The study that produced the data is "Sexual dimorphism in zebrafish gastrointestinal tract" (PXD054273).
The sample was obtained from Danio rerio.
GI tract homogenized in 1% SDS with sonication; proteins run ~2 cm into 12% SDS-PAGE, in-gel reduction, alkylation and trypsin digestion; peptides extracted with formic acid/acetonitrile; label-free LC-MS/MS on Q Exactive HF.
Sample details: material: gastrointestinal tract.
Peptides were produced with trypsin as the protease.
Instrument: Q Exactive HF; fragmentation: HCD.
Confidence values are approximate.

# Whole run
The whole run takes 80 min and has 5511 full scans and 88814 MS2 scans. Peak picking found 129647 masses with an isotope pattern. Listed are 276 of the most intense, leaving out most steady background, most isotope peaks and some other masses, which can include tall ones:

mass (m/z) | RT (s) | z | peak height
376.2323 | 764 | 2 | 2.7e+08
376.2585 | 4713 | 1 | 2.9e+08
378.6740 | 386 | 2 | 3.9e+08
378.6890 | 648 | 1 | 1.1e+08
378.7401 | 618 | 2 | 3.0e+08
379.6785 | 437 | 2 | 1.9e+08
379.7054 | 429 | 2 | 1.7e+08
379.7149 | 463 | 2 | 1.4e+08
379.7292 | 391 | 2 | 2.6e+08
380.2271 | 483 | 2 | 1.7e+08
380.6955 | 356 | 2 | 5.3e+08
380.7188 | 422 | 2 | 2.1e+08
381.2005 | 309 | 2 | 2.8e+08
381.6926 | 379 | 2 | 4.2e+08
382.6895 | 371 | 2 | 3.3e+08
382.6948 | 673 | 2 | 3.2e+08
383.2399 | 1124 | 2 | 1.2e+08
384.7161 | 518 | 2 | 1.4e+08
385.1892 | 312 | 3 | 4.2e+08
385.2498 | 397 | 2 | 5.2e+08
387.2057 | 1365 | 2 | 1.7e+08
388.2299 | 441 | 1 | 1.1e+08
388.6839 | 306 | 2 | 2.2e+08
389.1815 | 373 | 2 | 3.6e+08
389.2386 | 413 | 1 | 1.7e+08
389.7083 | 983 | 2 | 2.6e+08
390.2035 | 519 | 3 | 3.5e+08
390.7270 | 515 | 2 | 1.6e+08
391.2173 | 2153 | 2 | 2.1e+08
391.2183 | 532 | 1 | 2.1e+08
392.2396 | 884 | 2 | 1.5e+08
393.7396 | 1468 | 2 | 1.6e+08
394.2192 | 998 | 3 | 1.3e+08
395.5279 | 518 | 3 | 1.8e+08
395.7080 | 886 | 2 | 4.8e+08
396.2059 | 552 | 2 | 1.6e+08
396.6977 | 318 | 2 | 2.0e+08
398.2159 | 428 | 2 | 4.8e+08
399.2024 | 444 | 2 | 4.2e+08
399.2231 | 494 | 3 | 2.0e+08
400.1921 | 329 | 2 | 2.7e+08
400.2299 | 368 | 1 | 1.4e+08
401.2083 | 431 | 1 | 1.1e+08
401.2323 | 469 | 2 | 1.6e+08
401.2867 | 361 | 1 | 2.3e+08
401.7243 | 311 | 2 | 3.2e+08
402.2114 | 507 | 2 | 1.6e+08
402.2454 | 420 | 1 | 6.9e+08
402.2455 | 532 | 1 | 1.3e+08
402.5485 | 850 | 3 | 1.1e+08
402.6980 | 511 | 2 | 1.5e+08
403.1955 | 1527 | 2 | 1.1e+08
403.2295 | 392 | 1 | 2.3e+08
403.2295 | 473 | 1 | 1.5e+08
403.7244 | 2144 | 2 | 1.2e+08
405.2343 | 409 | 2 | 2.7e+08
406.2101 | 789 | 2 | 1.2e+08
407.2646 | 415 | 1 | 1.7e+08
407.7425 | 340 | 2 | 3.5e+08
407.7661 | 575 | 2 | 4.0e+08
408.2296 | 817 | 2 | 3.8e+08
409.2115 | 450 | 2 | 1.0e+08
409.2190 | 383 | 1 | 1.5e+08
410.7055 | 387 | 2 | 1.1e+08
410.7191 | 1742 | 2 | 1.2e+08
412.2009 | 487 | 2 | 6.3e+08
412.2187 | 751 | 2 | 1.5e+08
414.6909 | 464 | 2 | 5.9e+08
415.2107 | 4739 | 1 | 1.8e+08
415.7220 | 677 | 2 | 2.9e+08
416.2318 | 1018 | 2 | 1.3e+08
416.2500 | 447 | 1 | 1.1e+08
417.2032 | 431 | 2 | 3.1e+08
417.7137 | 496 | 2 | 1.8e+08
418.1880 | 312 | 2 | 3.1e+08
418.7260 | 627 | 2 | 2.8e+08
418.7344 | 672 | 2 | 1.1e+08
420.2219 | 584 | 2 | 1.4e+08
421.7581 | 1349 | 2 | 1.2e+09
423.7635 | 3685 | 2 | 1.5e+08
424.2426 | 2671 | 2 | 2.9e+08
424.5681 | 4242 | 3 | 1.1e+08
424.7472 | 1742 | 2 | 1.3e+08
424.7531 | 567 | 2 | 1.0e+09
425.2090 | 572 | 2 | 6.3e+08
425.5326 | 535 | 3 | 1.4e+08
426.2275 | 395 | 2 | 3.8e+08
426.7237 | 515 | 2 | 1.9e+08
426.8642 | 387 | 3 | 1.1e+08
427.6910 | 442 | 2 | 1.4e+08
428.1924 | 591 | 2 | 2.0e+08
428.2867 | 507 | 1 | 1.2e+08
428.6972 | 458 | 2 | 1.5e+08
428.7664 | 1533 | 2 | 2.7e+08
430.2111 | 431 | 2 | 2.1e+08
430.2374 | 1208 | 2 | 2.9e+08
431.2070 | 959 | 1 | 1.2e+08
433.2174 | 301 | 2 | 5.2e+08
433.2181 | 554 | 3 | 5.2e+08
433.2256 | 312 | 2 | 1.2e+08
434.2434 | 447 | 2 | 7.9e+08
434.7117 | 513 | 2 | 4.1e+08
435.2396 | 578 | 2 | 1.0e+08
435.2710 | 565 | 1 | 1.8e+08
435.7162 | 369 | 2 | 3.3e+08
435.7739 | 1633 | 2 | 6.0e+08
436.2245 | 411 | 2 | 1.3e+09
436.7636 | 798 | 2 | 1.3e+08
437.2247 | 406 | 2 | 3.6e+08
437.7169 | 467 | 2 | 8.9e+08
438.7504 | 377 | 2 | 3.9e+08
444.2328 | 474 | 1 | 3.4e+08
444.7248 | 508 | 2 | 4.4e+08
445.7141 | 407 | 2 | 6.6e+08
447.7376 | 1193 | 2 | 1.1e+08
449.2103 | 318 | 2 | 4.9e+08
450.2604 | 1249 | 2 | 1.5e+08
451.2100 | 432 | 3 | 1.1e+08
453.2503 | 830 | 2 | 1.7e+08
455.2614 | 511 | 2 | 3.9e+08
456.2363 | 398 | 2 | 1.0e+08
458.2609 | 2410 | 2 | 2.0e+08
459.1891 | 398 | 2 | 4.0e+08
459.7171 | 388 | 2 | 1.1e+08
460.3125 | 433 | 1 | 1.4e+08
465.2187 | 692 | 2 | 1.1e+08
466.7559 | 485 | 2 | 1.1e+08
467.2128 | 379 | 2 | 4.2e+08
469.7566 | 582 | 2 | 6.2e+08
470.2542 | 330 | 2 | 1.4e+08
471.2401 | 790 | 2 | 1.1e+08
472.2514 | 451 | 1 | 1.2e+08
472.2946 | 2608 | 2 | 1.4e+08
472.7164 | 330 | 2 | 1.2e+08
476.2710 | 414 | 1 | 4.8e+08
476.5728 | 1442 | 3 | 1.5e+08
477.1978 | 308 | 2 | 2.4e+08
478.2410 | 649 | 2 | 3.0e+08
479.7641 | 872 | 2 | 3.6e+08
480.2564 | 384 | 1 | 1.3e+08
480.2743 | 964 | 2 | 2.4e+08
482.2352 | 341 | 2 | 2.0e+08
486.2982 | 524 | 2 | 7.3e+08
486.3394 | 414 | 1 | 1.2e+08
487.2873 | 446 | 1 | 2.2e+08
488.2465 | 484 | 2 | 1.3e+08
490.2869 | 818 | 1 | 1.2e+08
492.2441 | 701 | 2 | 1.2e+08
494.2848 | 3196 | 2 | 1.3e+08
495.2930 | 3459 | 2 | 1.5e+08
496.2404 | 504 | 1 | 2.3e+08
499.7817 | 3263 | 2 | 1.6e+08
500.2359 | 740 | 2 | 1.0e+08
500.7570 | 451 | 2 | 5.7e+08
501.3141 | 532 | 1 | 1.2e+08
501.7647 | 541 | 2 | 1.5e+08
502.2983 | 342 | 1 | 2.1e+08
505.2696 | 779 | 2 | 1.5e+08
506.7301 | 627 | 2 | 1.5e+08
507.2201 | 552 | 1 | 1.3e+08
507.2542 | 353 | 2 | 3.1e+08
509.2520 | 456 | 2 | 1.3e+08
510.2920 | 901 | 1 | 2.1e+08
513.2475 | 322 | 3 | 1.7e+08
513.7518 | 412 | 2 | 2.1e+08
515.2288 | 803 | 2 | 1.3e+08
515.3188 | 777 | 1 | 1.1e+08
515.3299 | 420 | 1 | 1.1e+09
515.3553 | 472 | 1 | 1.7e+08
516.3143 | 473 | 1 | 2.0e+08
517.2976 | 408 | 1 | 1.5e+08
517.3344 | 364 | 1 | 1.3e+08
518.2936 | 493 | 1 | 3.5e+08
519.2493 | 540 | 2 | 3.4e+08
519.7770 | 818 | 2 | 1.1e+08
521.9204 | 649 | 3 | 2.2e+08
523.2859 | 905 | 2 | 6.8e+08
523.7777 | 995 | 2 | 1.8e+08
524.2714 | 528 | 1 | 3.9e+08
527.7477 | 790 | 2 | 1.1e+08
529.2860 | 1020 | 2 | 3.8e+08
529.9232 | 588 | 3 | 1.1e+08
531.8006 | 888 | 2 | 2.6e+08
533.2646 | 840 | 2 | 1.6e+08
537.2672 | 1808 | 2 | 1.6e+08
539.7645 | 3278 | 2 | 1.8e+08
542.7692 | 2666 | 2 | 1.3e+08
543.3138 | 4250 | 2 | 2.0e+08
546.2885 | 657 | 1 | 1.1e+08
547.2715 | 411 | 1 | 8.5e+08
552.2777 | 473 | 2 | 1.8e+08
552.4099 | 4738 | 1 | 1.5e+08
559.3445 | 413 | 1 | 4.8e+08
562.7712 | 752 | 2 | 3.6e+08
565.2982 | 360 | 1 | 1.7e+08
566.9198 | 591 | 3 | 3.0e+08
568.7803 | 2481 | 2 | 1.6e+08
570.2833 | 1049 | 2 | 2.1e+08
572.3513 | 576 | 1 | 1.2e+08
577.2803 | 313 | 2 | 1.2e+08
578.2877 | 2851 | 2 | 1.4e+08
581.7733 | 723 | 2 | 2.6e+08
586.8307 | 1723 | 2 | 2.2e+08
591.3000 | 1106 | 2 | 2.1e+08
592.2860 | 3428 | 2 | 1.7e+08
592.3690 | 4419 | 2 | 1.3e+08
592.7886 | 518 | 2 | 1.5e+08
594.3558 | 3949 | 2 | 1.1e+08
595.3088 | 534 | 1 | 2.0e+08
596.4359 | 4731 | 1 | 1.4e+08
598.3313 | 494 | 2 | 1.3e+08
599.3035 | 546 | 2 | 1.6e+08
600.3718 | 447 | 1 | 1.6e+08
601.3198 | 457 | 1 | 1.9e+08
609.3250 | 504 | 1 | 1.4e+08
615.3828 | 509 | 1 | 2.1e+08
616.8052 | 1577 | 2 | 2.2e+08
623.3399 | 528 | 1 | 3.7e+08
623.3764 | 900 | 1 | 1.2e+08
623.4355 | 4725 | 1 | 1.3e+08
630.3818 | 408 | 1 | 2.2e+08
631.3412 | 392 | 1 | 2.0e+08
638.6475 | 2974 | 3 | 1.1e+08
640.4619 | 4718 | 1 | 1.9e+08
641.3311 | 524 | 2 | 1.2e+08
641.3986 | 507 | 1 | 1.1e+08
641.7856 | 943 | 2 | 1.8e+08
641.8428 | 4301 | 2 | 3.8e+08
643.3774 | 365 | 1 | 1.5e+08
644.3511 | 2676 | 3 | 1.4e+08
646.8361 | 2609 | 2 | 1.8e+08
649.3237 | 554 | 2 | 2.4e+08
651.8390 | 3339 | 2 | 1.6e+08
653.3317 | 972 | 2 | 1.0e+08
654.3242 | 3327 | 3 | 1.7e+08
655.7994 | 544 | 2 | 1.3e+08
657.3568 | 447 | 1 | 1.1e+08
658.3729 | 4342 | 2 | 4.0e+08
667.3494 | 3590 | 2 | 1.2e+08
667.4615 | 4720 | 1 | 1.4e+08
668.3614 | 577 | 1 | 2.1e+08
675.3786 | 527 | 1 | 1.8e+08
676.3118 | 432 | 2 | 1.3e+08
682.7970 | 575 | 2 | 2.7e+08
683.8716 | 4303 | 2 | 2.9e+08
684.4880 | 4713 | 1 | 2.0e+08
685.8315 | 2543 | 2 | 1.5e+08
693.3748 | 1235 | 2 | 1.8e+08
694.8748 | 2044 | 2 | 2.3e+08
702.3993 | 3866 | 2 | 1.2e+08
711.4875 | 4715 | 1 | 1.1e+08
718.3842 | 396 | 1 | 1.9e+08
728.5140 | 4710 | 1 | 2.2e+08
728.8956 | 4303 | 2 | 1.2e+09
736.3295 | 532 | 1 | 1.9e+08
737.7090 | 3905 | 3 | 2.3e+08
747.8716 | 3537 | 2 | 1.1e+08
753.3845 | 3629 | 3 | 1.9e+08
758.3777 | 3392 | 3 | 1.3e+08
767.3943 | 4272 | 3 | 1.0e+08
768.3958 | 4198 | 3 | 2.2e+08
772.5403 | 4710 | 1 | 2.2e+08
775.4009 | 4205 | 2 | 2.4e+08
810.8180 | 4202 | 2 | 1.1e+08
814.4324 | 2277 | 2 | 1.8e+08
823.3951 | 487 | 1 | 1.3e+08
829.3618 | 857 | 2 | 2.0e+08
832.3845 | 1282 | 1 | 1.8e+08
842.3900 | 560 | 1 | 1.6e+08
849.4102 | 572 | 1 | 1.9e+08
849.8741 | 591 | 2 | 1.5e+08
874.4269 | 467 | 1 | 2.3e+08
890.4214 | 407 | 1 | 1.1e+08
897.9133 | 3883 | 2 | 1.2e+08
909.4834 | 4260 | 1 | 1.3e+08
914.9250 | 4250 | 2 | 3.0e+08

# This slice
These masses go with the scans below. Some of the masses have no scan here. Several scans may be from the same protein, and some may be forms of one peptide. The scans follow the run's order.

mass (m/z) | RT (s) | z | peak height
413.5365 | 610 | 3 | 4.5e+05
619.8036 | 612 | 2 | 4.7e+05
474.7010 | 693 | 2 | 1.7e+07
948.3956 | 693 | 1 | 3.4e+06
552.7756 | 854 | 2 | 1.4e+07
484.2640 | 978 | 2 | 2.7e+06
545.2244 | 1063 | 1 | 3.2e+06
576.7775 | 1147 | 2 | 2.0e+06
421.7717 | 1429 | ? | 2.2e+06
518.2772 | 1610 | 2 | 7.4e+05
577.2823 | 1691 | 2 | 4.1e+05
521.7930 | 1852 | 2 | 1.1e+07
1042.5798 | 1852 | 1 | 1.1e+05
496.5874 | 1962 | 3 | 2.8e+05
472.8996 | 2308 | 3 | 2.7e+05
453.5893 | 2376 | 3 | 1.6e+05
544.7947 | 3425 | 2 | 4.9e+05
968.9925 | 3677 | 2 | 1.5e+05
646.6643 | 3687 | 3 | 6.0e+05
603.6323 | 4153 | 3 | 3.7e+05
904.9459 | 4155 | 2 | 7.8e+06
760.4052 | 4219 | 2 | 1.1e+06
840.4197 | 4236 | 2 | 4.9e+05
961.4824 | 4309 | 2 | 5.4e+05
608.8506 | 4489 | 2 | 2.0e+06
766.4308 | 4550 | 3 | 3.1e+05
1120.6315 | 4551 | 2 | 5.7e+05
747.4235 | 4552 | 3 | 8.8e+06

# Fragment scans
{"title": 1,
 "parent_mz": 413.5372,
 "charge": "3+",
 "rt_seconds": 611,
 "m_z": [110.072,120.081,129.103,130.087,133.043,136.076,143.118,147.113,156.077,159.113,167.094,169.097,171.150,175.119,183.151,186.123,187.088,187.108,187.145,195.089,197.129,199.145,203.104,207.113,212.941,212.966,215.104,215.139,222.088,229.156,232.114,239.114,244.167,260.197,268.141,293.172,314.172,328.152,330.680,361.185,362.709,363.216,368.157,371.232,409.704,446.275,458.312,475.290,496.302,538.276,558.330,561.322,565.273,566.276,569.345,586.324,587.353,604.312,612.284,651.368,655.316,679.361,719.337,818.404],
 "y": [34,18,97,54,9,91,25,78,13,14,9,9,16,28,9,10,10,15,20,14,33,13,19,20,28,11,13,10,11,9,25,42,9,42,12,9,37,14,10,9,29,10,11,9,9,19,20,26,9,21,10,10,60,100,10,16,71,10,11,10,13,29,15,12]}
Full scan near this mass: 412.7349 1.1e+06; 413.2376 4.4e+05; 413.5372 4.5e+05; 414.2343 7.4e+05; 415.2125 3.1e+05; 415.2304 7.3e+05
Assigned peaks: 136.076 is immonium Y; 175.119 is y(1); 538.276 is y(10)++; 207.113 is a(2); 719.337 is y(6); 818.404 is y(7); 604.312 is y(5); 361.185 is y(3); 409.704 is y(7)++
Likeliest peptide: YASVVDKDGER (prob. 90%)
Source protein: Calcium-binding mitochondrial carrier protein Aralar1 (slc25a12, Q6PFM3)

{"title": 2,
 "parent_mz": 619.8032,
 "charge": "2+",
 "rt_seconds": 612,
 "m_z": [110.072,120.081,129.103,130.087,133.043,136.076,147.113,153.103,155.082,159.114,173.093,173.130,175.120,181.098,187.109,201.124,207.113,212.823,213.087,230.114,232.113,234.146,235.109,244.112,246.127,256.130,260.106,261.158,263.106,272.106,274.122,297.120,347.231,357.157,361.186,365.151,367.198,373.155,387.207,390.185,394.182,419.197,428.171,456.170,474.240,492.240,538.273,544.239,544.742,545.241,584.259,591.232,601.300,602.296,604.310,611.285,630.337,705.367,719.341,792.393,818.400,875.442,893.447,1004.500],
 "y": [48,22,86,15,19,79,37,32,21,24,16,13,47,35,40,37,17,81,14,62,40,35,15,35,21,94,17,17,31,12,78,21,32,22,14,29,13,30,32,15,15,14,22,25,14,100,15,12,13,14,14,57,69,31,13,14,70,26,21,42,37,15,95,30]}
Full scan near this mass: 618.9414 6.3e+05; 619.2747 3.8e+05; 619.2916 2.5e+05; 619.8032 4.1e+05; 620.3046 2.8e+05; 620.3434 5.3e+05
The same neutral mass as scan 1, in a different charge state and at about the same time. Recurring here: that scan's y(1), y(3), y(5), y(6), y(7) and y(10)++.
Assigned peaks: 136.076 is immonium Y; 175.120 is y(1); 818.400 is y(7); 1004.500 is y(9); 719.341 is y(6); 207.113 is a(2); 235.109 is b(2); 538.273 is y(10)++; 361.186 is y(3); 611.285 is p-NH3++; 604.310 is y(5)
Likeliest peptide: YASVVDKDGER (prob. 90%)
Source protein: Calcium-binding mitochondrial carrier protein Aralar1 (slc25a12, Q6PFM3)

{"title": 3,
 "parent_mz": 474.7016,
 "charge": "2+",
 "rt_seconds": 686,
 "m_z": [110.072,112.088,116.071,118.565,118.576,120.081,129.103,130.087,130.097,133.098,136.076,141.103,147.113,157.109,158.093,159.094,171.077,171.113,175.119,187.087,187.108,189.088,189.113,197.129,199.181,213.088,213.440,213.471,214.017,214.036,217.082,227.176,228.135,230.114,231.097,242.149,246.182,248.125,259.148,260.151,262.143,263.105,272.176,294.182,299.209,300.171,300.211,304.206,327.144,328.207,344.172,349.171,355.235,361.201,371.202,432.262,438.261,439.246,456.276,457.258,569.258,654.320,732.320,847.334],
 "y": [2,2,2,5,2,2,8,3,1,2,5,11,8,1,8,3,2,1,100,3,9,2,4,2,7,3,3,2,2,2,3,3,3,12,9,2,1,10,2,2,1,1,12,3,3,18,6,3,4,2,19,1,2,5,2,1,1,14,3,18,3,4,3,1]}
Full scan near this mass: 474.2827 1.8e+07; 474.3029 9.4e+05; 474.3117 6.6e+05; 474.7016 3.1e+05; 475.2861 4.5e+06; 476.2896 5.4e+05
Assigned peaks: 129.103 is y(1)-H2O; 147.113 is y(1); 136.076 is immonium Y; 732.320 is y(6); 569.258 is y(5); 217.082 is b(2); 130.087 is y(1)-NH3; 189.088 is a(2); 262.143 is y(2); 349.171 is y(3)
Likeliest peptide: TDYGYSDK (prob. 90%)
Source protein: Dipeptidase (dpep1, F1QFU9)

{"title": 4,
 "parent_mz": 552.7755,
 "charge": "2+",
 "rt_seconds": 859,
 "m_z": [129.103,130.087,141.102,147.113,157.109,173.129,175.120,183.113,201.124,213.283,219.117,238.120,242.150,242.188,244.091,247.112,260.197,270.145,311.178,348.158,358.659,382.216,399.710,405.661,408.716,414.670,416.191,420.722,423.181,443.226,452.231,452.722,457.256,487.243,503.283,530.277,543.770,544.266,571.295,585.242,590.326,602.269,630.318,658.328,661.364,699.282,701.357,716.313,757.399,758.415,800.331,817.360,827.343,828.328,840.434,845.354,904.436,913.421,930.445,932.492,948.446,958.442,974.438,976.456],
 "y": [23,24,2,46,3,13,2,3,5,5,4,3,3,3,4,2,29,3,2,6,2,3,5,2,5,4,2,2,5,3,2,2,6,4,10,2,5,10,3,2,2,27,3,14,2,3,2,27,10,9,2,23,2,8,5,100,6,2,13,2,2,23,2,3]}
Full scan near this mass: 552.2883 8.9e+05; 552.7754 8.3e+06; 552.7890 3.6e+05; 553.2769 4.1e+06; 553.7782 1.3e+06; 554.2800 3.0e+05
Assigned peaks: 845.354 is b(7); 147.113 is y(1); 260.197 is y(2); 602.269 is b(5); 716.313 is b(6); 130.087 is y(1)-NH3; 129.103 is y(1)-H2O; 817.360 is a(7); 958.442 is b(8); 930.445 is a(8); 503.283 is y(4); 544.266 is p-NH3++; 828.328 is b(7)-NH3; 543.770 is p-H2O++; 423.181 is b(7)++; 487.243 is b(4); 244.091 is internal NE; 414.670 is b(7)-NH3++; 699.282 is b(6)-NH3; 242.188 is y(2)-H2O; 948.446 is y(8); 585.242 is b(5)-NH3; 827.343 is b(7)-H2O; 358.659 is b(6)++
Likeliest peptide: RGWSDNEIK (prob. 99%)
Source protein: Dipeptidase (dpep1, F1QFU9)

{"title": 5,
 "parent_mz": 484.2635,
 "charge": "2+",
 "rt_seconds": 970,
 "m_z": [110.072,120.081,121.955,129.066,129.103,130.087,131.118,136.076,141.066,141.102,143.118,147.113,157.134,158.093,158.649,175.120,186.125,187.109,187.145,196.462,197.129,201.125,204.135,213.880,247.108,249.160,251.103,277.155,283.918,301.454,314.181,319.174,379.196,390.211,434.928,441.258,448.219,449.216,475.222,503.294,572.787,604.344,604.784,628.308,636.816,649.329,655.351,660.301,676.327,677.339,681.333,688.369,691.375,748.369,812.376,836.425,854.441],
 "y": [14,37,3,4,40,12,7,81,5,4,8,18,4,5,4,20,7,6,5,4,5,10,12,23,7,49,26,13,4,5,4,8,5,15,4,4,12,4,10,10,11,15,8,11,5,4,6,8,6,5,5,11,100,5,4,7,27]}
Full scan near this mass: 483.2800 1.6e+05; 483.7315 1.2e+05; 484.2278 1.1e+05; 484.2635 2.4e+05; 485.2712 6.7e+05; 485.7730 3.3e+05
Assigned peaks: 691.375 is y(7); 136.076 is immonium Y; 249.160 is a(2); 854.441 is y(8); 251.103 is internal YS; 175.120 is y(1); 604.344 is y(6); 390.211 is y(4); 277.155 is b(2); 688.369 is b(7)-H2O; 503.294 is y(5); 319.174 is y(3); 836.425 is y(8)-H2O; 158.093 is y(1)-NH3; 129.066 is internal AG
Likeliest peptide: IYSTLAGSR (prob. 99%)
Source protein: Calcium-binding mitochondrial carrier protein Aralar1 (slc25a12, Q6PFM3)

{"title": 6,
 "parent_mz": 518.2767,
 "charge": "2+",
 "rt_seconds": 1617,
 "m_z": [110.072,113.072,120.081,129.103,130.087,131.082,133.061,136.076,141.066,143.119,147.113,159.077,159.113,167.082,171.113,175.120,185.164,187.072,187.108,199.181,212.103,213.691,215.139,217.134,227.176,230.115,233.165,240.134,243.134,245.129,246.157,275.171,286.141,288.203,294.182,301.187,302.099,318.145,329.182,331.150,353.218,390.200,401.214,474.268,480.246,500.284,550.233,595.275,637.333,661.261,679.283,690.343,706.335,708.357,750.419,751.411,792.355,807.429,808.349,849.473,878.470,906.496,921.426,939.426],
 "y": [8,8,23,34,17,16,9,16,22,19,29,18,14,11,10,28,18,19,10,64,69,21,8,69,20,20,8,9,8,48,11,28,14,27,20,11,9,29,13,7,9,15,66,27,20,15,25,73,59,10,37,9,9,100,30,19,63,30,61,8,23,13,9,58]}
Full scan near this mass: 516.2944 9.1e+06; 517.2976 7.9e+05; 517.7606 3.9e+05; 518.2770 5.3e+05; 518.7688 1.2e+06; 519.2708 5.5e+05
Assigned peaks: 637.333 is y(5); 750.419 is y(6); 175.120 is y(1); 474.268 is y(4); 187.072 is b(2); 159.077 is a(2); 136.076 is immonium Y; 286.141 is b(3); 246.157 is y(2)
Likeliest peptide: EGVIYVEAR (prob. 90%)
Source protein: Adenosine deaminase (ada, Q6DG22)

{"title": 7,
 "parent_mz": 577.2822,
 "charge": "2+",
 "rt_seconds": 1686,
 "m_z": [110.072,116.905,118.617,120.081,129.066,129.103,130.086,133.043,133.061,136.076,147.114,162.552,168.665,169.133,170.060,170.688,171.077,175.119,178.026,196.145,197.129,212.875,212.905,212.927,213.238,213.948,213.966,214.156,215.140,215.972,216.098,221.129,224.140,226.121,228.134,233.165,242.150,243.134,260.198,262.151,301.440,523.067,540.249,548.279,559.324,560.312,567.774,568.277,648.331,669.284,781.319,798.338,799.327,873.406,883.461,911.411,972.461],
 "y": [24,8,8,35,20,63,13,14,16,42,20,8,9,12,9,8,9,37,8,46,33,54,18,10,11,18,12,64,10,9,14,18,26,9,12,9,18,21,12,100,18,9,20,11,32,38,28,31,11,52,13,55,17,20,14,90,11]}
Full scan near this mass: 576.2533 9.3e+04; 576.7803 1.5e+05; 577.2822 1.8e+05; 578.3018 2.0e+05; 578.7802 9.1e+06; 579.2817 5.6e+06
Assigned peaks: 262.151 is y(2); 911.411 is y(7); 214.156 is a(2); 669.284 is y(5); 136.076 is immonium Y; 175.119 is y(1); 568.277 is p-H2O++ isotope; 567.774 is p-H2O++; 224.140 is b(2)-H2O; 243.134 is internal LE; 873.406 is b(7)-H2O; 242.150 is b(2); 215.140 is internal LE-CO
Likeliest peptide: QILEEYDSR selected as M+1 (prob. 99%)
Source protein: Proton-coupled zinc antiporter SLC30A5 (slc30a5, Q6DG36)

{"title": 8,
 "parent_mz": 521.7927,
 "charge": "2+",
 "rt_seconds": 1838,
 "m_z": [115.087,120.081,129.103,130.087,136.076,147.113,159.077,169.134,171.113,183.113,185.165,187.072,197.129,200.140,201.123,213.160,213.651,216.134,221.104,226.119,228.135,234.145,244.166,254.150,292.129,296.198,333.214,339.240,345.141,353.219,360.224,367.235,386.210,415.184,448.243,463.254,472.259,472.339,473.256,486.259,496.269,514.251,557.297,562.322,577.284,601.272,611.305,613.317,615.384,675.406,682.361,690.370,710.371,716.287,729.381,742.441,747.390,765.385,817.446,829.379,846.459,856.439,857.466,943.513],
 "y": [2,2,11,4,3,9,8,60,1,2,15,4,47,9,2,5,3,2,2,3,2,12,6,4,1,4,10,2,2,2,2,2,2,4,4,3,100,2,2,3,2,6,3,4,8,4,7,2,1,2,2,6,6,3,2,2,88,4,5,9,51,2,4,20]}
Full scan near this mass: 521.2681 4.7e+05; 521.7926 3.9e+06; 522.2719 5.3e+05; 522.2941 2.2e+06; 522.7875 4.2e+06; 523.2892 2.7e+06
Assigned peaks: 472.259 is y(9)++; 747.390 is y(7); 169.134 is a(2); 846.459 is y(8); 197.129 is b(2); 943.513 is y(9); 234.145 is y(2); 129.103 is y(1)-H2O; 333.214 is y(3); 147.113 is y(1); 577.284 is y(5); 611.305 is internal PVGLED; 710.371 is b(7); 690.370 is y(6); 415.184 is internal GLED; 448.243 is y(4); 254.150 is internal PVG; 130.087 is y(1)-NH3; 296.198 is b(3); 463.254 is y(9)-H2O++; 367.235 is internal PVGL; 216.134 is y(2)-H2O; 729.381 is y(7)-H2O; 353.219 is b(4); 171.113 is internal GL
Likeliest peptide: VPVGLEDVSK (prob. 99%)
Source protein: Dipeptidase (dpep1, F1QFU9)

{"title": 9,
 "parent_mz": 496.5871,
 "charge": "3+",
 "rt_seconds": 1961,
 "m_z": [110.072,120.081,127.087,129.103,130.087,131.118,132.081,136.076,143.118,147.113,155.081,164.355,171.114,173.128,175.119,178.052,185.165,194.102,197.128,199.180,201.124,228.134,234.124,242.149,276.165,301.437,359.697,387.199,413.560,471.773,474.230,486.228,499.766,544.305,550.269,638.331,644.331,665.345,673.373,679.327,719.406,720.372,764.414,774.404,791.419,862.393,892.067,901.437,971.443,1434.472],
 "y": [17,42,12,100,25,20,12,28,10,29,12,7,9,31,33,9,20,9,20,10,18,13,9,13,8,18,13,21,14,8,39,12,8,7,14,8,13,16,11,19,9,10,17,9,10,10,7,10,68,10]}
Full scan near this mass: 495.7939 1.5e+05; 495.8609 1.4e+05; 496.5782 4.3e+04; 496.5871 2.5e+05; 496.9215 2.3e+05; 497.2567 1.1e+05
Assigned peaks: 971.443 is y(9); 120.081 is immonium F; 474.230 is y(4); 175.119 is y(1); 387.199 is y(3); 679.327 is y(12)-NH3++; 550.269 is y(10)++; 242.149 is b(2); 644.331 is y(6); 486.228 is y(9)++; 901.437 is b(8); 194.102 is y(3)++
Likeliest peptide: IQFKPDDGISPDR (prob. 99%)
Source protein: Far upstream element-binding protein 3 isoform X1 (fubp3, A0AC58JIU8)

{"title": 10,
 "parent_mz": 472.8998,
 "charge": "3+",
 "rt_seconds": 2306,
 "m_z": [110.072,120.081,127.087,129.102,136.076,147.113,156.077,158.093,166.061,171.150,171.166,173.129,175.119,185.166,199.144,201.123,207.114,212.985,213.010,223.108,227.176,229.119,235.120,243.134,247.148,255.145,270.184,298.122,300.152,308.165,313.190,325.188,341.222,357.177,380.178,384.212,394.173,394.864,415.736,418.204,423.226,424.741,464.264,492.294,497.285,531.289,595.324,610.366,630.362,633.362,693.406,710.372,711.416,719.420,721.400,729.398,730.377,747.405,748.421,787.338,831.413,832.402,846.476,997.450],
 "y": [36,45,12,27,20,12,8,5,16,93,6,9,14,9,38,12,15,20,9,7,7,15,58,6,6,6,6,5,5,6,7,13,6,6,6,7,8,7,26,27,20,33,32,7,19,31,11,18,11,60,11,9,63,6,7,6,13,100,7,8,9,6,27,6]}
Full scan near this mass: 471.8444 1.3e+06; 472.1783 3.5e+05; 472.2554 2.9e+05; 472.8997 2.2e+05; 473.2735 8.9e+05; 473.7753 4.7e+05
Assigned peaks: 120.081 is immonium F; 110.072 is immonium H; 531.289 is y(5); 418.204 is y(4); 207.114 is a(2); 175.119 is y(1); 630.362 is y(6); 394.173 is b(6)++; 787.338 is b(6); 384.212 is y(7)++; 394.864 is y(10)+++; 158.093 is y(1)-NH3
Likeliest peptide: FSHFMHVIAGDR (prob. 90%)
Source protein: Adenosine deaminase (ada, Q6DG22)

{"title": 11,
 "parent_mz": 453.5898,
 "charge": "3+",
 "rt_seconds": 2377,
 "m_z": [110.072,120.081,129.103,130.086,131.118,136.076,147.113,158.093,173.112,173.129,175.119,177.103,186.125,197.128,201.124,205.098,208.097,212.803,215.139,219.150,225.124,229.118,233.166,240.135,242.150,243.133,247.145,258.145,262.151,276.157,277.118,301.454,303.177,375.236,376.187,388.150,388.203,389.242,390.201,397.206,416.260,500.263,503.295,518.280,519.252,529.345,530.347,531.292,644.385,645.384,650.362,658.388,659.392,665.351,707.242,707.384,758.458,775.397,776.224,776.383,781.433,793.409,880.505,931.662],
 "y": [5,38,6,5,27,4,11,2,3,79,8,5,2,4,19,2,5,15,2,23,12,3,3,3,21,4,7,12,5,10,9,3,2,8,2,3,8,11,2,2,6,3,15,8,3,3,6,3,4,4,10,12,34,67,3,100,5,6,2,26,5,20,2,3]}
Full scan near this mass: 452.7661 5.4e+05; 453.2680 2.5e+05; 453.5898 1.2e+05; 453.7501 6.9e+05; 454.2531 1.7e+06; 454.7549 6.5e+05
Assigned peaks: 201.124 is a(2); 175.119 is y(1); 416.260 is y(4); 110.072 is immonium H; 781.433 is y(7); 644.385 is y(6); 240.135 is b(4)++; 229.118 is b(2); 531.292 is y(5); 880.505 is y(8); 158.093 is y(1)-NH3
Likeliest peptide: VELHVHLDGAIR (prob. 90%)
Source protein: Adenosine deaminase (ada, Q6DG22)

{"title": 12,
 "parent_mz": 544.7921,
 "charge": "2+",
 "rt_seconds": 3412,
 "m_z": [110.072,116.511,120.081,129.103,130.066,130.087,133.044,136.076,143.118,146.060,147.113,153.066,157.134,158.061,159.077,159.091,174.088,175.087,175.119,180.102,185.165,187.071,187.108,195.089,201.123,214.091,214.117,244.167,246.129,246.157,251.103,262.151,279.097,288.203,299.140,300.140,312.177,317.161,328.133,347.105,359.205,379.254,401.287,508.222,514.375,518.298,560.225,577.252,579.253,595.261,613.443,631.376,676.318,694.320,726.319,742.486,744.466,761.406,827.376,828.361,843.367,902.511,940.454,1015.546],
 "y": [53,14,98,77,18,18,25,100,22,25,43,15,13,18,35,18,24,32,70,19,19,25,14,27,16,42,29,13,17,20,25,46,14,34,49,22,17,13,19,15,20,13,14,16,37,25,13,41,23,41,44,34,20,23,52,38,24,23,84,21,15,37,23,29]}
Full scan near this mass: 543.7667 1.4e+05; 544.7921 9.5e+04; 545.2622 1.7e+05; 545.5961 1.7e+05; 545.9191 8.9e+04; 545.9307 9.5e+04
Assigned peaks: 175.119 is y(1); 613.443 is y(5); 742.486 is y(6); 902.511 is y(7); 514.375 is y(4); 159.077 is a(2); 288.203 is y(2); 187.071 is b(2); 133.044 is immonium C(cam); 347.105 is b(3); 401.287 is y(3)
Likeliest peptide: DAC(+57.02)EVLLLR (prob. 99%)
Source protein: Proton-coupled zinc antiporter SLC30A5 (slc30a5, Q6DG36)

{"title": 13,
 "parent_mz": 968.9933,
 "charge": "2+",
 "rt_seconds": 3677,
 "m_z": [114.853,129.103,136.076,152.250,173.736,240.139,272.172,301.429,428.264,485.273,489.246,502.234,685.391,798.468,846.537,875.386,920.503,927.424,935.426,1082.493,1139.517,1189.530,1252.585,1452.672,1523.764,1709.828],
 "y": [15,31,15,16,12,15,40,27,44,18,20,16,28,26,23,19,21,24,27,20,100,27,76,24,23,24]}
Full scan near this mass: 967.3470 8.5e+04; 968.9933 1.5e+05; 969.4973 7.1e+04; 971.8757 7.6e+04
Assigned peaks: 1139.517 is y(11); 428.264 is y(4); 272.172 is y(2); 685.391 is b(7); 935.426 is y(9); 798.468 is b(8); 1709.828 is y(17); 1523.764 is y(15); 1082.493 is y(10); 485.273 is b(5); 136.076 is immonium Y
Likeliest peptide: KVADASIIGFGGDYDGVPR (prob. 99%)
Source protein: Dipeptidase (dpep1, F1QFU9)

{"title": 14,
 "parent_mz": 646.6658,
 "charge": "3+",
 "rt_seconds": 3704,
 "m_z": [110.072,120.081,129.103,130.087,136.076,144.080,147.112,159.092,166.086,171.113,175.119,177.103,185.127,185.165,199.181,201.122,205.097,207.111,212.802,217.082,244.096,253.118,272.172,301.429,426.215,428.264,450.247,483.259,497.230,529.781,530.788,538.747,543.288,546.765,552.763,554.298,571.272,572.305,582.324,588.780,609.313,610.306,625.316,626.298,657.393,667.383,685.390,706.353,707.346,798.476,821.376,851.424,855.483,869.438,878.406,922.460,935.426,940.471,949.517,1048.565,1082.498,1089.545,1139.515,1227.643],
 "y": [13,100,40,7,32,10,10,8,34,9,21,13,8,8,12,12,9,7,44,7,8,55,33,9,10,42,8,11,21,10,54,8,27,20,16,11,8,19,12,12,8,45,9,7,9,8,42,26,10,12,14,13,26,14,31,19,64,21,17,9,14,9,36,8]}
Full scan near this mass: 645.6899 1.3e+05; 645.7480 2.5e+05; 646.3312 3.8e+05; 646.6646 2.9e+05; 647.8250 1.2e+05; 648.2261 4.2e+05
Assigned peaks: 120.081 is immonium F; 935.426 is y(9); 685.390 is b(7); 428.264 is y(4); 1139.515 is y(11); 272.172 is y(2); 136.076 is immonium Y; 878.406 is y(8); 543.288 is y(5); 706.353 is y(6); 855.483 is b(9); 175.119 is y(1); 572.305 is b(6); 1082.498 is y(10); 821.376 is y(7); 177.103 is internal GF-CO; 201.122 is internal SI; 798.476 is b(8); 554.298 is b(6)-H2O; 205.097 is internal GF; 657.393 is a(7); 171.113 is internal VA; 667.383 is b(7)-H2O
Likeliest peptide: KVADASIIGFGGDYDGVPR selected as M+1 (prob. 99%)
Source protein: Dipeptidase (dpep1, F1QFU9)

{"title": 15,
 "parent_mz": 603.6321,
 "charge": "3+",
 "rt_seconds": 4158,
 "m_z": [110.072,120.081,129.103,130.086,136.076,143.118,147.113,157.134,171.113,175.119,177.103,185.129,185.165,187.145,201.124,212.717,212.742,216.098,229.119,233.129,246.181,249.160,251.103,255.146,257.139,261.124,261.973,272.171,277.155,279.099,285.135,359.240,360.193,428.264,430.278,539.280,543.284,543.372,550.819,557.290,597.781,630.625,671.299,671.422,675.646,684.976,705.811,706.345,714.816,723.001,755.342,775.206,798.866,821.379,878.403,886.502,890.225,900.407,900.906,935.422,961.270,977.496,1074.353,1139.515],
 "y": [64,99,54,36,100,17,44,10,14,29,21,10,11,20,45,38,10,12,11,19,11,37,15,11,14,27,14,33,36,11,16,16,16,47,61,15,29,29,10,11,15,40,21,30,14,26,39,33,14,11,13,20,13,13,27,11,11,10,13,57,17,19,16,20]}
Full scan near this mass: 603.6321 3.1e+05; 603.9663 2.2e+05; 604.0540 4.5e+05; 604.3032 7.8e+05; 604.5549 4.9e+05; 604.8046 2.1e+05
Relative to scan 13, the neutral mass is about 128.10 Da lighter. The peaks in common include scan 13's y(2), y(4), y(9) and y(11). Shifted by that mass: scan 13's b(7) to 557.290 (b(6) here).
Assigned peaks: 136.076 is immonium Y; 120.081 is immonium F; 935.422 is y(9); 428.264 is y(4); 706.345 is y(6); 272.171 is y(2); 543.284 is y(5); 175.119 is y(1); 878.403 is y(8); 1139.515 is y(11); 143.118 is a(2); 539.280 is b(6)-H2O; 171.113 is b(2); 821.379 is y(7); 255.146 is y(2)-NH3; 557.290 is b(6)
Likeliest peptide: VADASIIGFGGDYDGVPR (prob. 99%)
Source protein: Dipeptidase (dpep1, F1QFU9)

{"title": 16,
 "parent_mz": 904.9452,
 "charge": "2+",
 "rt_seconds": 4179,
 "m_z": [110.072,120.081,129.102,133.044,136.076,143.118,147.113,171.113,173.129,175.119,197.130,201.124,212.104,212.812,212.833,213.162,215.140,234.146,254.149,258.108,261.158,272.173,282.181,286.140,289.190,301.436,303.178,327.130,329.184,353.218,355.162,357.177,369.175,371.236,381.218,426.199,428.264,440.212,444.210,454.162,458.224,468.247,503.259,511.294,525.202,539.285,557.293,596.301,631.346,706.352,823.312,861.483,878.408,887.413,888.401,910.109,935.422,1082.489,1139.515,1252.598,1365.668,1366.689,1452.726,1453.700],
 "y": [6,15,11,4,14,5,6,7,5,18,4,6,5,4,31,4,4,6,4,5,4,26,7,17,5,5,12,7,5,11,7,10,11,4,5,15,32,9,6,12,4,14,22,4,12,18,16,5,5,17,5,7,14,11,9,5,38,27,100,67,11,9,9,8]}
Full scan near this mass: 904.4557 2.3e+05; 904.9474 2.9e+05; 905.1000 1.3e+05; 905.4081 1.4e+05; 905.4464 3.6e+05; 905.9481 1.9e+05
Same neutral mass as scan 15, at another charge and at about the same time. Recurring here: scan 15's b(6), y(1), y(2), y(4), y(6), y(8), y(9) and y(11).
Assigned peaks: 1139.515 is y(11); 1252.598 is y(12); 935.422 is y(9); 428.264 is y(4); 1082.489 is y(10); 272.173 is y(2); 539.285 is b(6)-H2O; 175.119 is y(1); 286.140 is b(3); 706.352 is y(6); 557.293 is b(6); 426.199 is b(5)-H2O; 120.081 is immonium F; 136.076 is immonium Y; 878.408 is y(8); 369.175 is internal DGVP; 357.177 is b(4); 1452.726 is y(14); 171.113 is b(2); 201.124 is internal SI; 444.210 is b(5); 258.108 is internal ADA; 329.184 is a(4); 143.118 is a(2); 173.129 is internal SI-CO; 371.236 is y(3); 254.149 is internal GVP; 197.130 is internal VP
Likeliest peptide: VADASIIGFGGDYDGVPR (prob. 99%)
Source protein: Dipeptidase (dpep1, F1QFU9)

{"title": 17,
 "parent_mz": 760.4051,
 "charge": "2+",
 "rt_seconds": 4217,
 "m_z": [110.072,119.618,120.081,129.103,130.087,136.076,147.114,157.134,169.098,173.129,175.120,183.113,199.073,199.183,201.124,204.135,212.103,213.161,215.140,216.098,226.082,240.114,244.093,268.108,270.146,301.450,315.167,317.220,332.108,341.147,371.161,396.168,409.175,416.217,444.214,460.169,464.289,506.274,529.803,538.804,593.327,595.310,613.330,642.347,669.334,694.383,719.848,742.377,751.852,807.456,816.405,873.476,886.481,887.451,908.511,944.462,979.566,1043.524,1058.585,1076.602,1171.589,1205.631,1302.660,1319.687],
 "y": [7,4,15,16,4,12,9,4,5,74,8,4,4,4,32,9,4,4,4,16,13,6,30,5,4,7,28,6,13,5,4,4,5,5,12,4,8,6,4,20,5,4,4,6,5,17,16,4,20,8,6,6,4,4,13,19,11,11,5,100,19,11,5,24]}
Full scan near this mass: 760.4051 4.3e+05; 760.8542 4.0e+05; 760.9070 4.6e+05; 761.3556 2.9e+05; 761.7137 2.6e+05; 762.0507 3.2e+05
Assigned peaks: 1076.602 is y(10); 173.129 is a(2); 201.124 is b(2); 244.093 is internal NE; 315.167 is b(3); 1319.687 is y(12); 538.804 is y(10)++; 694.383 is y(6); 129.103 is y(1)-H2O; 216.098 is internal NE-CO; 120.081 is immonium F; 908.511 is y(8); 226.082 is internal NE-H2O; 444.214 is b(4); 147.114 is y(1); 204.135 is y(2); 807.456 is y(7); 464.289 is y(4); 317.220 is y(3); 416.217 is a(4); 169.098 is internal PA; 1302.660 is y(12)-NH3; 341.147 is internal NEP; 593.327 is y(5); 1058.585 is y(10)-H2O; 270.146 is internal PAT; 183.113 is b(2)-H2O; 529.803 is y(10)-H2O++; 130.087 is y(1)-NH3; 215.140 is internal TL
Likeliest peptide: TVNEPATLTEFLGK (prob. 99%)
Source protein: Adenosine deaminase (ada, Q6DG22)

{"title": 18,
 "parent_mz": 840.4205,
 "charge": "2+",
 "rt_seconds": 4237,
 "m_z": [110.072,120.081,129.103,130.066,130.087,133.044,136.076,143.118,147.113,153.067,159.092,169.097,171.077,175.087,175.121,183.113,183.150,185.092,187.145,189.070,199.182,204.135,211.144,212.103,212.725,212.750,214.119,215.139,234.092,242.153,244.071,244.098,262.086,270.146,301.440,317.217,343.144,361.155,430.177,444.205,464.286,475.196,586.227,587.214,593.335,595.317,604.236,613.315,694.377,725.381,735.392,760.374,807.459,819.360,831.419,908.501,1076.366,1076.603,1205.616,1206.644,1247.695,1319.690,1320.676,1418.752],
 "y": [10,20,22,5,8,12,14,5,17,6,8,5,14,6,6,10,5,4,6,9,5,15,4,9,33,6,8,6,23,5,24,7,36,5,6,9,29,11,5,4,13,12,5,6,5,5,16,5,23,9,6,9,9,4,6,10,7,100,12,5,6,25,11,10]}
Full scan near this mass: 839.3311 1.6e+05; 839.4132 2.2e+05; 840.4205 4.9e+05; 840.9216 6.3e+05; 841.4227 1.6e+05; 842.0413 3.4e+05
Relative to scan 17, this peptide measures about 160.03 Da heavier. Recurring here: scan 17's y(3), y(4), y(5), y(6), y(7), y(8), y(10) and y(12). Moved by the same mass: scan 17's b(2) to 361.155 (b(3) here), b(3) to 475.196 (b(4) here), b(4) to 604.236 (b(5) here).
Assigned peaks: 1076.603 is y(10); 262.086 is b(2); 343.144 is b(3)-H2O; 1319.690 is y(12); 244.071 is b(2)-H2O; 694.377 is y(6); 234.092 is a(2); 129.103 is y(1)-H2O; 120.081 is immonium F; 147.113 is y(1); 604.236 is b(5); 204.135 is y(2); 464.286 is y(4); 133.044 is a(1); 475.196 is b(4); 361.155 is b(3); 908.501 is y(8); 1418.752 is y(13); 317.217 is y(3); 807.459 is y(7); 130.087 is y(1)-NH3; 214.119 is internal VN; 587.214 is b(5)-NH3; 187.145 is internal TL-CO; 831.419 is p-H2O++; 215.139 is internal TL; 613.315 is internal PATLTE; 586.227 is b(5)-H2O; 593.335 is y(5); 270.146 is internal PAT; 169.097 is internal PA; 444.205 is internal TVNE
Likeliest peptide: C(+57.02)TVNEPATLTEFLGK (prob. 99%)
Source protein: Adenosine deaminase (ada, Q6DG22)

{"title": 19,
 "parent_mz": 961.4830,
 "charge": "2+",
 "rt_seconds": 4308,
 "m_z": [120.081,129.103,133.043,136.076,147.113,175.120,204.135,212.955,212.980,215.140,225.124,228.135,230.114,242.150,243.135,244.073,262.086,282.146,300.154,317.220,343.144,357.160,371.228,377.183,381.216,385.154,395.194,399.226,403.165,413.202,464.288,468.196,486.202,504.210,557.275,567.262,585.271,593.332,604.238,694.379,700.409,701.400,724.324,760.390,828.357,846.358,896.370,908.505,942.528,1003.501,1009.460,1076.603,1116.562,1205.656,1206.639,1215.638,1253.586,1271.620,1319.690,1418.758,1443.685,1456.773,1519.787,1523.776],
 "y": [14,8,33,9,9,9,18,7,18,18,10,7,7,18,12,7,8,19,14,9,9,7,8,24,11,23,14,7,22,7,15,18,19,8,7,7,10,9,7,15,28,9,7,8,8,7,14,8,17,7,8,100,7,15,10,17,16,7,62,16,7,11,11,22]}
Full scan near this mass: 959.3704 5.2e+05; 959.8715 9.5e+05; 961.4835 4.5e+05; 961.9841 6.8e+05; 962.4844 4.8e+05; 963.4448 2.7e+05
Compared with scan 18, the neutral mass is about 242.12 Da heavier. Recurring here: scan 18's y(3), y(4), y(5), y(6), y(8), y(10), y(12) and y(13). Moved by the same mass: scan 18's b(2) to 504.210 (b(4) here).
Assigned peaks: 1076.603 is y(10); 1319.690 is y(12); 133.043 is immonium C(cam); 385.154 is b(3)-H2O; 403.165 is b(3); 486.202 is b(4)-H2O; 204.135 is y(2); 215.140 is a(2); 1418.758 is y(13); 694.379 is y(6); 464.288 is y(4); 1205.656 is y(11); 120.081 is immonium F; 243.135 is b(2); 585.271 is b(5)-H2O; 225.124 is b(2)-H2O; 317.220 is y(3); 147.113 is y(1); 593.332 is y(5); 828.357 is b(7)-H2O; 504.210 is b(4); 908.505 is y(8); 129.103 is y(1)-H2O; 262.086 is internal C(+57.02)T
Likeliest peptide: ELC(+57.02)TVNEPATLTEFLGK (prob. 99%)
Source protein: Adenosine deaminase (ada, Q6DG22)

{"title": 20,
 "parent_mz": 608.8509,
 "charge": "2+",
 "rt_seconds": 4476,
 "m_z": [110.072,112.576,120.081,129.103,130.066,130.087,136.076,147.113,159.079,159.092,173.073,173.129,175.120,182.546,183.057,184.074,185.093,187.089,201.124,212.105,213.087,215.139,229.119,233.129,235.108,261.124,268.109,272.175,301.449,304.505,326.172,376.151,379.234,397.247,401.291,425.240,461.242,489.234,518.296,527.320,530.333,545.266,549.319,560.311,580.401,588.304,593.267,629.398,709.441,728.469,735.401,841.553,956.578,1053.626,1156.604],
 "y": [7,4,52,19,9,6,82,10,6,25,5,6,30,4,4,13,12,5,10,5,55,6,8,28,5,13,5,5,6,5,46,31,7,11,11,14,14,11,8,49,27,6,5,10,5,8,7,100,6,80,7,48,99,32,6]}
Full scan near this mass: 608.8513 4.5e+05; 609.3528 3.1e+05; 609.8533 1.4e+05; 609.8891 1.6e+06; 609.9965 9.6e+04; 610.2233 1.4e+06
Assigned peaks: 629.398 is y(5); 956.578 is y(8); 136.076 is immonium Y; 728.469 is y(6); 213.087 is internal PD; 527.320 is y(9)++; 841.553 is y(7); 326.172 is internal PDL; 1053.626 is y(9); 376.151 is b(3); 175.120 is y(1); 233.129 is a(2); 530.333 is y(4); 461.242 is a(4); 425.240 is internal PDLV; 261.124 is b(2); 185.093 is internal PD-CO; 489.234 is b(4); 401.291 is y(3); 560.311 is a(5); 201.124 is internal DL-CO; 229.119 is internal DL; 588.304 is b(5)
Likeliest peptide: YPDLVVELLR (prob. 99%)
Source protein: Dipeptidase (dpep1, F1QFU9)

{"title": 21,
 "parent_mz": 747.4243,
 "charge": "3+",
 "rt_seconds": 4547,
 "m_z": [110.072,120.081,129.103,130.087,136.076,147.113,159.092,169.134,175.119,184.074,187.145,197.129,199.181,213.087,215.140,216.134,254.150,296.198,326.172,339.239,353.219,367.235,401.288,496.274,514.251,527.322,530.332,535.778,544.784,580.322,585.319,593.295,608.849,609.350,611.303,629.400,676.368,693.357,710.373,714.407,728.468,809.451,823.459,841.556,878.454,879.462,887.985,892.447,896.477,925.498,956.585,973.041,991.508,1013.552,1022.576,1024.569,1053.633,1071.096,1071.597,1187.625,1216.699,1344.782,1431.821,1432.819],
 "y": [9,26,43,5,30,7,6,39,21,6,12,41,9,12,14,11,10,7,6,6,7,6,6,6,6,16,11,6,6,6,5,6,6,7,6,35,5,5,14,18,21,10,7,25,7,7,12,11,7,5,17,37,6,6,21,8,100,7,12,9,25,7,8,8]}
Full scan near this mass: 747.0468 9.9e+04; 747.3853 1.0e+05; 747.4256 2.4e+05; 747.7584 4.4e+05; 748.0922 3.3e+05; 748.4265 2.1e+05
Against scan 20, this peptide measures about 1023.56 Da heavier. Recurring here: scan 20's y(3), y(4), y(5), y(6), y(7), y(8), y(9) and y(9)++.
Assigned peaks: 1053.633 is y(9); 197.129 is b(2); 169.134 is a(2); 973.041 is y(17)++; 629.400 is y(5); 136.076 is immonium Y; 1216.699 is y(10); 841.556 is y(7); 728.468 is y(6); 1022.576 is y(18)++; 175.119 is y(1); 714.407 is y(19)+++; 956.585 is y(8); 527.322 is y(9)++; 710.373 is b(7); 1071.597 is y(19)++ isotope; 887.985 is y(15)++; 213.087 is internal PD; 216.134 is internal SK; 530.332 is y(4); 809.451 is b(8); 254.150 is internal PVG; 1187.625 is b(11); 1024.569 is b(10); 1432.819 is y(12) isotope; 1431.821 is y(12); 879.462 is y(15)-NH3++; 896.477 is b(9); 609.350 is y(10)++ isotope; 353.219 is b(4); 296.198 is b(3); 1344.782 is y(11); 823.459 is y(14)++; 1071.096 is y(19)++; 608.849 is y(10)++; 326.172 is internal PDL; 611.303 is internal PVGLED; 401.288 is y(3); 367.235 is internal PVGL; 496.274 is internal PVGLE; 585.319 is b(11)-H2O++
Likeliest peptide: VPVGLEDVSKYPDLVVELLR (prob. 99%)
Source protein: Dipeptidase (dpep1, F1QFU9)

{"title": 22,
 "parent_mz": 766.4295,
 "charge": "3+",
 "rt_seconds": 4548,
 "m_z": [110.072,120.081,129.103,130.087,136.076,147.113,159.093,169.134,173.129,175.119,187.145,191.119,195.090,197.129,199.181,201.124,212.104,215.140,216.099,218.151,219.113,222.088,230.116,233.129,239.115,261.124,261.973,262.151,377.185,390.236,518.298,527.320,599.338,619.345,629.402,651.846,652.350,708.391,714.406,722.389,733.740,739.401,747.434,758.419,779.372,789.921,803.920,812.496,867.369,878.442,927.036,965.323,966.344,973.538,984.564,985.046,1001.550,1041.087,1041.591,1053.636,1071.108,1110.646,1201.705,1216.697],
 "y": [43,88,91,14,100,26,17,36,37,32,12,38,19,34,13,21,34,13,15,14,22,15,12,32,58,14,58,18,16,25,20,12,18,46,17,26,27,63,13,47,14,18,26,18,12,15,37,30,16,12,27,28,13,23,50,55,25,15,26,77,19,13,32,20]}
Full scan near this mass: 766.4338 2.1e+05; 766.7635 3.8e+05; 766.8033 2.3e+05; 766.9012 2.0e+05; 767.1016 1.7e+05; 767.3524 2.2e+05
Assigned peaks: 136.076 is immonium Y; 1053.636 is y(9); 169.134 is a(2); 197.129 is b(2); 175.119 is y(1); 1001.550 is y(17)++; 1216.697 is y(10); 629.402 is y(5); 527.320 is y(9)++
Likeliest peptide: VPVGLEDVSK(+57.02)YPDLVVELLR (prob. 15%); else VPVGLED(+57.02)VSKYPDLVVELLR (prob. 15%); else VPVGLE(+57.02)DVSKYPDLVVELLR (prob. 10%)
Same sequence; the site is what is uncertain.
Source protein: Dipeptidase (dpep1, F1QFU9), if the peptide is right

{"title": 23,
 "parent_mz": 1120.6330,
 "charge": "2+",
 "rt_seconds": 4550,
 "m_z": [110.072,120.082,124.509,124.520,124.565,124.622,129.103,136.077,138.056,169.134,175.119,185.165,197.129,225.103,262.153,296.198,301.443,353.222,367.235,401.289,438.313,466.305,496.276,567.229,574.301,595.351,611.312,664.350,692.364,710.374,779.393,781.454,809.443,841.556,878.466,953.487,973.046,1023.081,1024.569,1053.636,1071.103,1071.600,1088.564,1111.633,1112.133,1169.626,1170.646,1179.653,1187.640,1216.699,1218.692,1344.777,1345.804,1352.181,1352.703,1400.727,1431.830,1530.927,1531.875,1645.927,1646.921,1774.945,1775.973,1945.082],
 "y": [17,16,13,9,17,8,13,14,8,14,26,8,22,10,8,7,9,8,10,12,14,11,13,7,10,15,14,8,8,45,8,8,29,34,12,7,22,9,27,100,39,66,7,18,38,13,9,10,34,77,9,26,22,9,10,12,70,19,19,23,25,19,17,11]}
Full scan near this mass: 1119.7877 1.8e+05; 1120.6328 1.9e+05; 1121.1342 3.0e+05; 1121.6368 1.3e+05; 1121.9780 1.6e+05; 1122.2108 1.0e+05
Same neutral mass as scan 21, in a different charge state and at about the same time. The peaks in common include scan 21's y(3), y(7), y(9), y(10), y(11), y(12), y(17)++ and y(19)++.
Assigned peaks: 1053.636 is y(9); 1216.699 is y(10); 1431.830 is y(12); 1071.600 is y(19)++ isotope; 710.374 is b(7); 1071.103 is y(19)++; 1112.133 is p-NH3++; 841.556 is y(7); 1187.640 is b(11); 809.443 is b(8); 1024.569 is b(10); 1344.777 is y(11); 175.119 is y(1); 1646.921 is y(14) isotope; 1645.927 is y(14); 973.046 is y(17)++; 197.129 is b(2); 1774.945 is y(15); 1111.633 is p-H2O++; 595.351 is b(6); 136.077 is immonium Y; 169.134 is a(2); 438.313 is a(5); 496.276 is internal PVGLE; 1169.626 is b(11)-H2O; 878.466 is b(9)-H2O; 401.289 is y(3); 1945.082 is y(17); 466.305 is b(5); 367.235 is internal PVGL; 692.364 is b(7)-H2O; 353.222 is b(4); 781.454 is a(8); 296.198 is b(3)
Likeliest peptide: VPVGLEDVSKYPDLVVELLR (prob. 99%)
Source protein: Dipeptidase (dpep1, F1QFU9)

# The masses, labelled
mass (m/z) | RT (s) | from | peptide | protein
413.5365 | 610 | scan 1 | YASVVDKDGER | slc25a12
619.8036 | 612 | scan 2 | YASVVDKDGER | slc25a12
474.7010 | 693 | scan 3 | TDYGYSDK | dpep1
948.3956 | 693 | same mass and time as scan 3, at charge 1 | TDYGYSDK | dpep1
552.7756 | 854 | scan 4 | RGWSDNEIK | dpep1
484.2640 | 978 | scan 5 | IYSTLAGSR | slc25a12
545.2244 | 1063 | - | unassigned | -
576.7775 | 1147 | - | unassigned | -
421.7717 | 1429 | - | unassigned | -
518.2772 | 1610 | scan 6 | EGVIYVEAR | ada
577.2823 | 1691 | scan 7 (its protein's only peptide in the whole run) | QILEEYDSR selected as M+1 | slc30a5 (rests on one peptide)
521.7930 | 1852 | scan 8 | VPVGLEDVSK | dpep1
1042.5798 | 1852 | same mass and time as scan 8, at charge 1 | VPVGLEDVSK | dpep1
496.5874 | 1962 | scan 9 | IQFKPDDGISPDR | fubp3
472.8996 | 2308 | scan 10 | FSHFMHVIAGDR | ada
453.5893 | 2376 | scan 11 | VELHVHLDGAIR | ada
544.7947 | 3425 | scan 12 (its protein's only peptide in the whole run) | DAC(+57.02)EVLLLR | slc30a5 (rests on one peptide)
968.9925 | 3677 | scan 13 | KVADASIIGFGGDYDGVPR | dpep1
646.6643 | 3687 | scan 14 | KVADASIIGFGGDYDGVPR selected as M+1 | dpep1
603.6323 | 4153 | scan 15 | VADASIIGFGGDYDGVPR | dpep1
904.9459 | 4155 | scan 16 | VADASIIGFGGDYDGVPR | dpep1
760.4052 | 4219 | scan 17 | TVNEPATLTEFLGK | ada
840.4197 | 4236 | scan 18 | C(+57.02)TVNEPATLTEFLGK | ada
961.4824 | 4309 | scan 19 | ELC(+57.02)TVNEPATLTEFLGK | ada
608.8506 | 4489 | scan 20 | YPDLVVELLR | dpep1
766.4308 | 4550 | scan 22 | VPVGLEDVSK(+57.02)YPDLVVELLR (only a guess) | dpep1, if the peptide is right
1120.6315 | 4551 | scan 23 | VPVGLEDVSKYPDLVVELLR | dpep1
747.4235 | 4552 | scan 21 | VPVGLEDVSKYPDLVVELLR | dpep1

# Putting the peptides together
- Scans 1, 2 and 5: 2 peptides of Calcium-binding mitochondrial carrier protein Aralar1 (slc25a12, Q6PFM3). These scans cover residues 23-33 and 236-244 of its 682 residues.
- Scans 3, 4, 8, 13, 14, 15, 16, 20, 21 and 23: 7 peptides of Dipeptidase (dpep1, F1QFU9). These scans cover residues 295-342 and 384-391 of its 414 residues. Scan 22 may belong here too.
- Scans 6, 10, 11, 17, 18 and 19: 6 peptides of Adenosine deaminase (ada, Q6DG22). These scans cover residues 12-23, 48-76 and 93-101 of its 359 residues.
- Scans 7 and 12: 2 peptides of Proton-coupled zinc antiporter SLC30A5 (slc30a5, Q6DG36). These scans cover residues 405-413 and 653-661 of its 775 residues.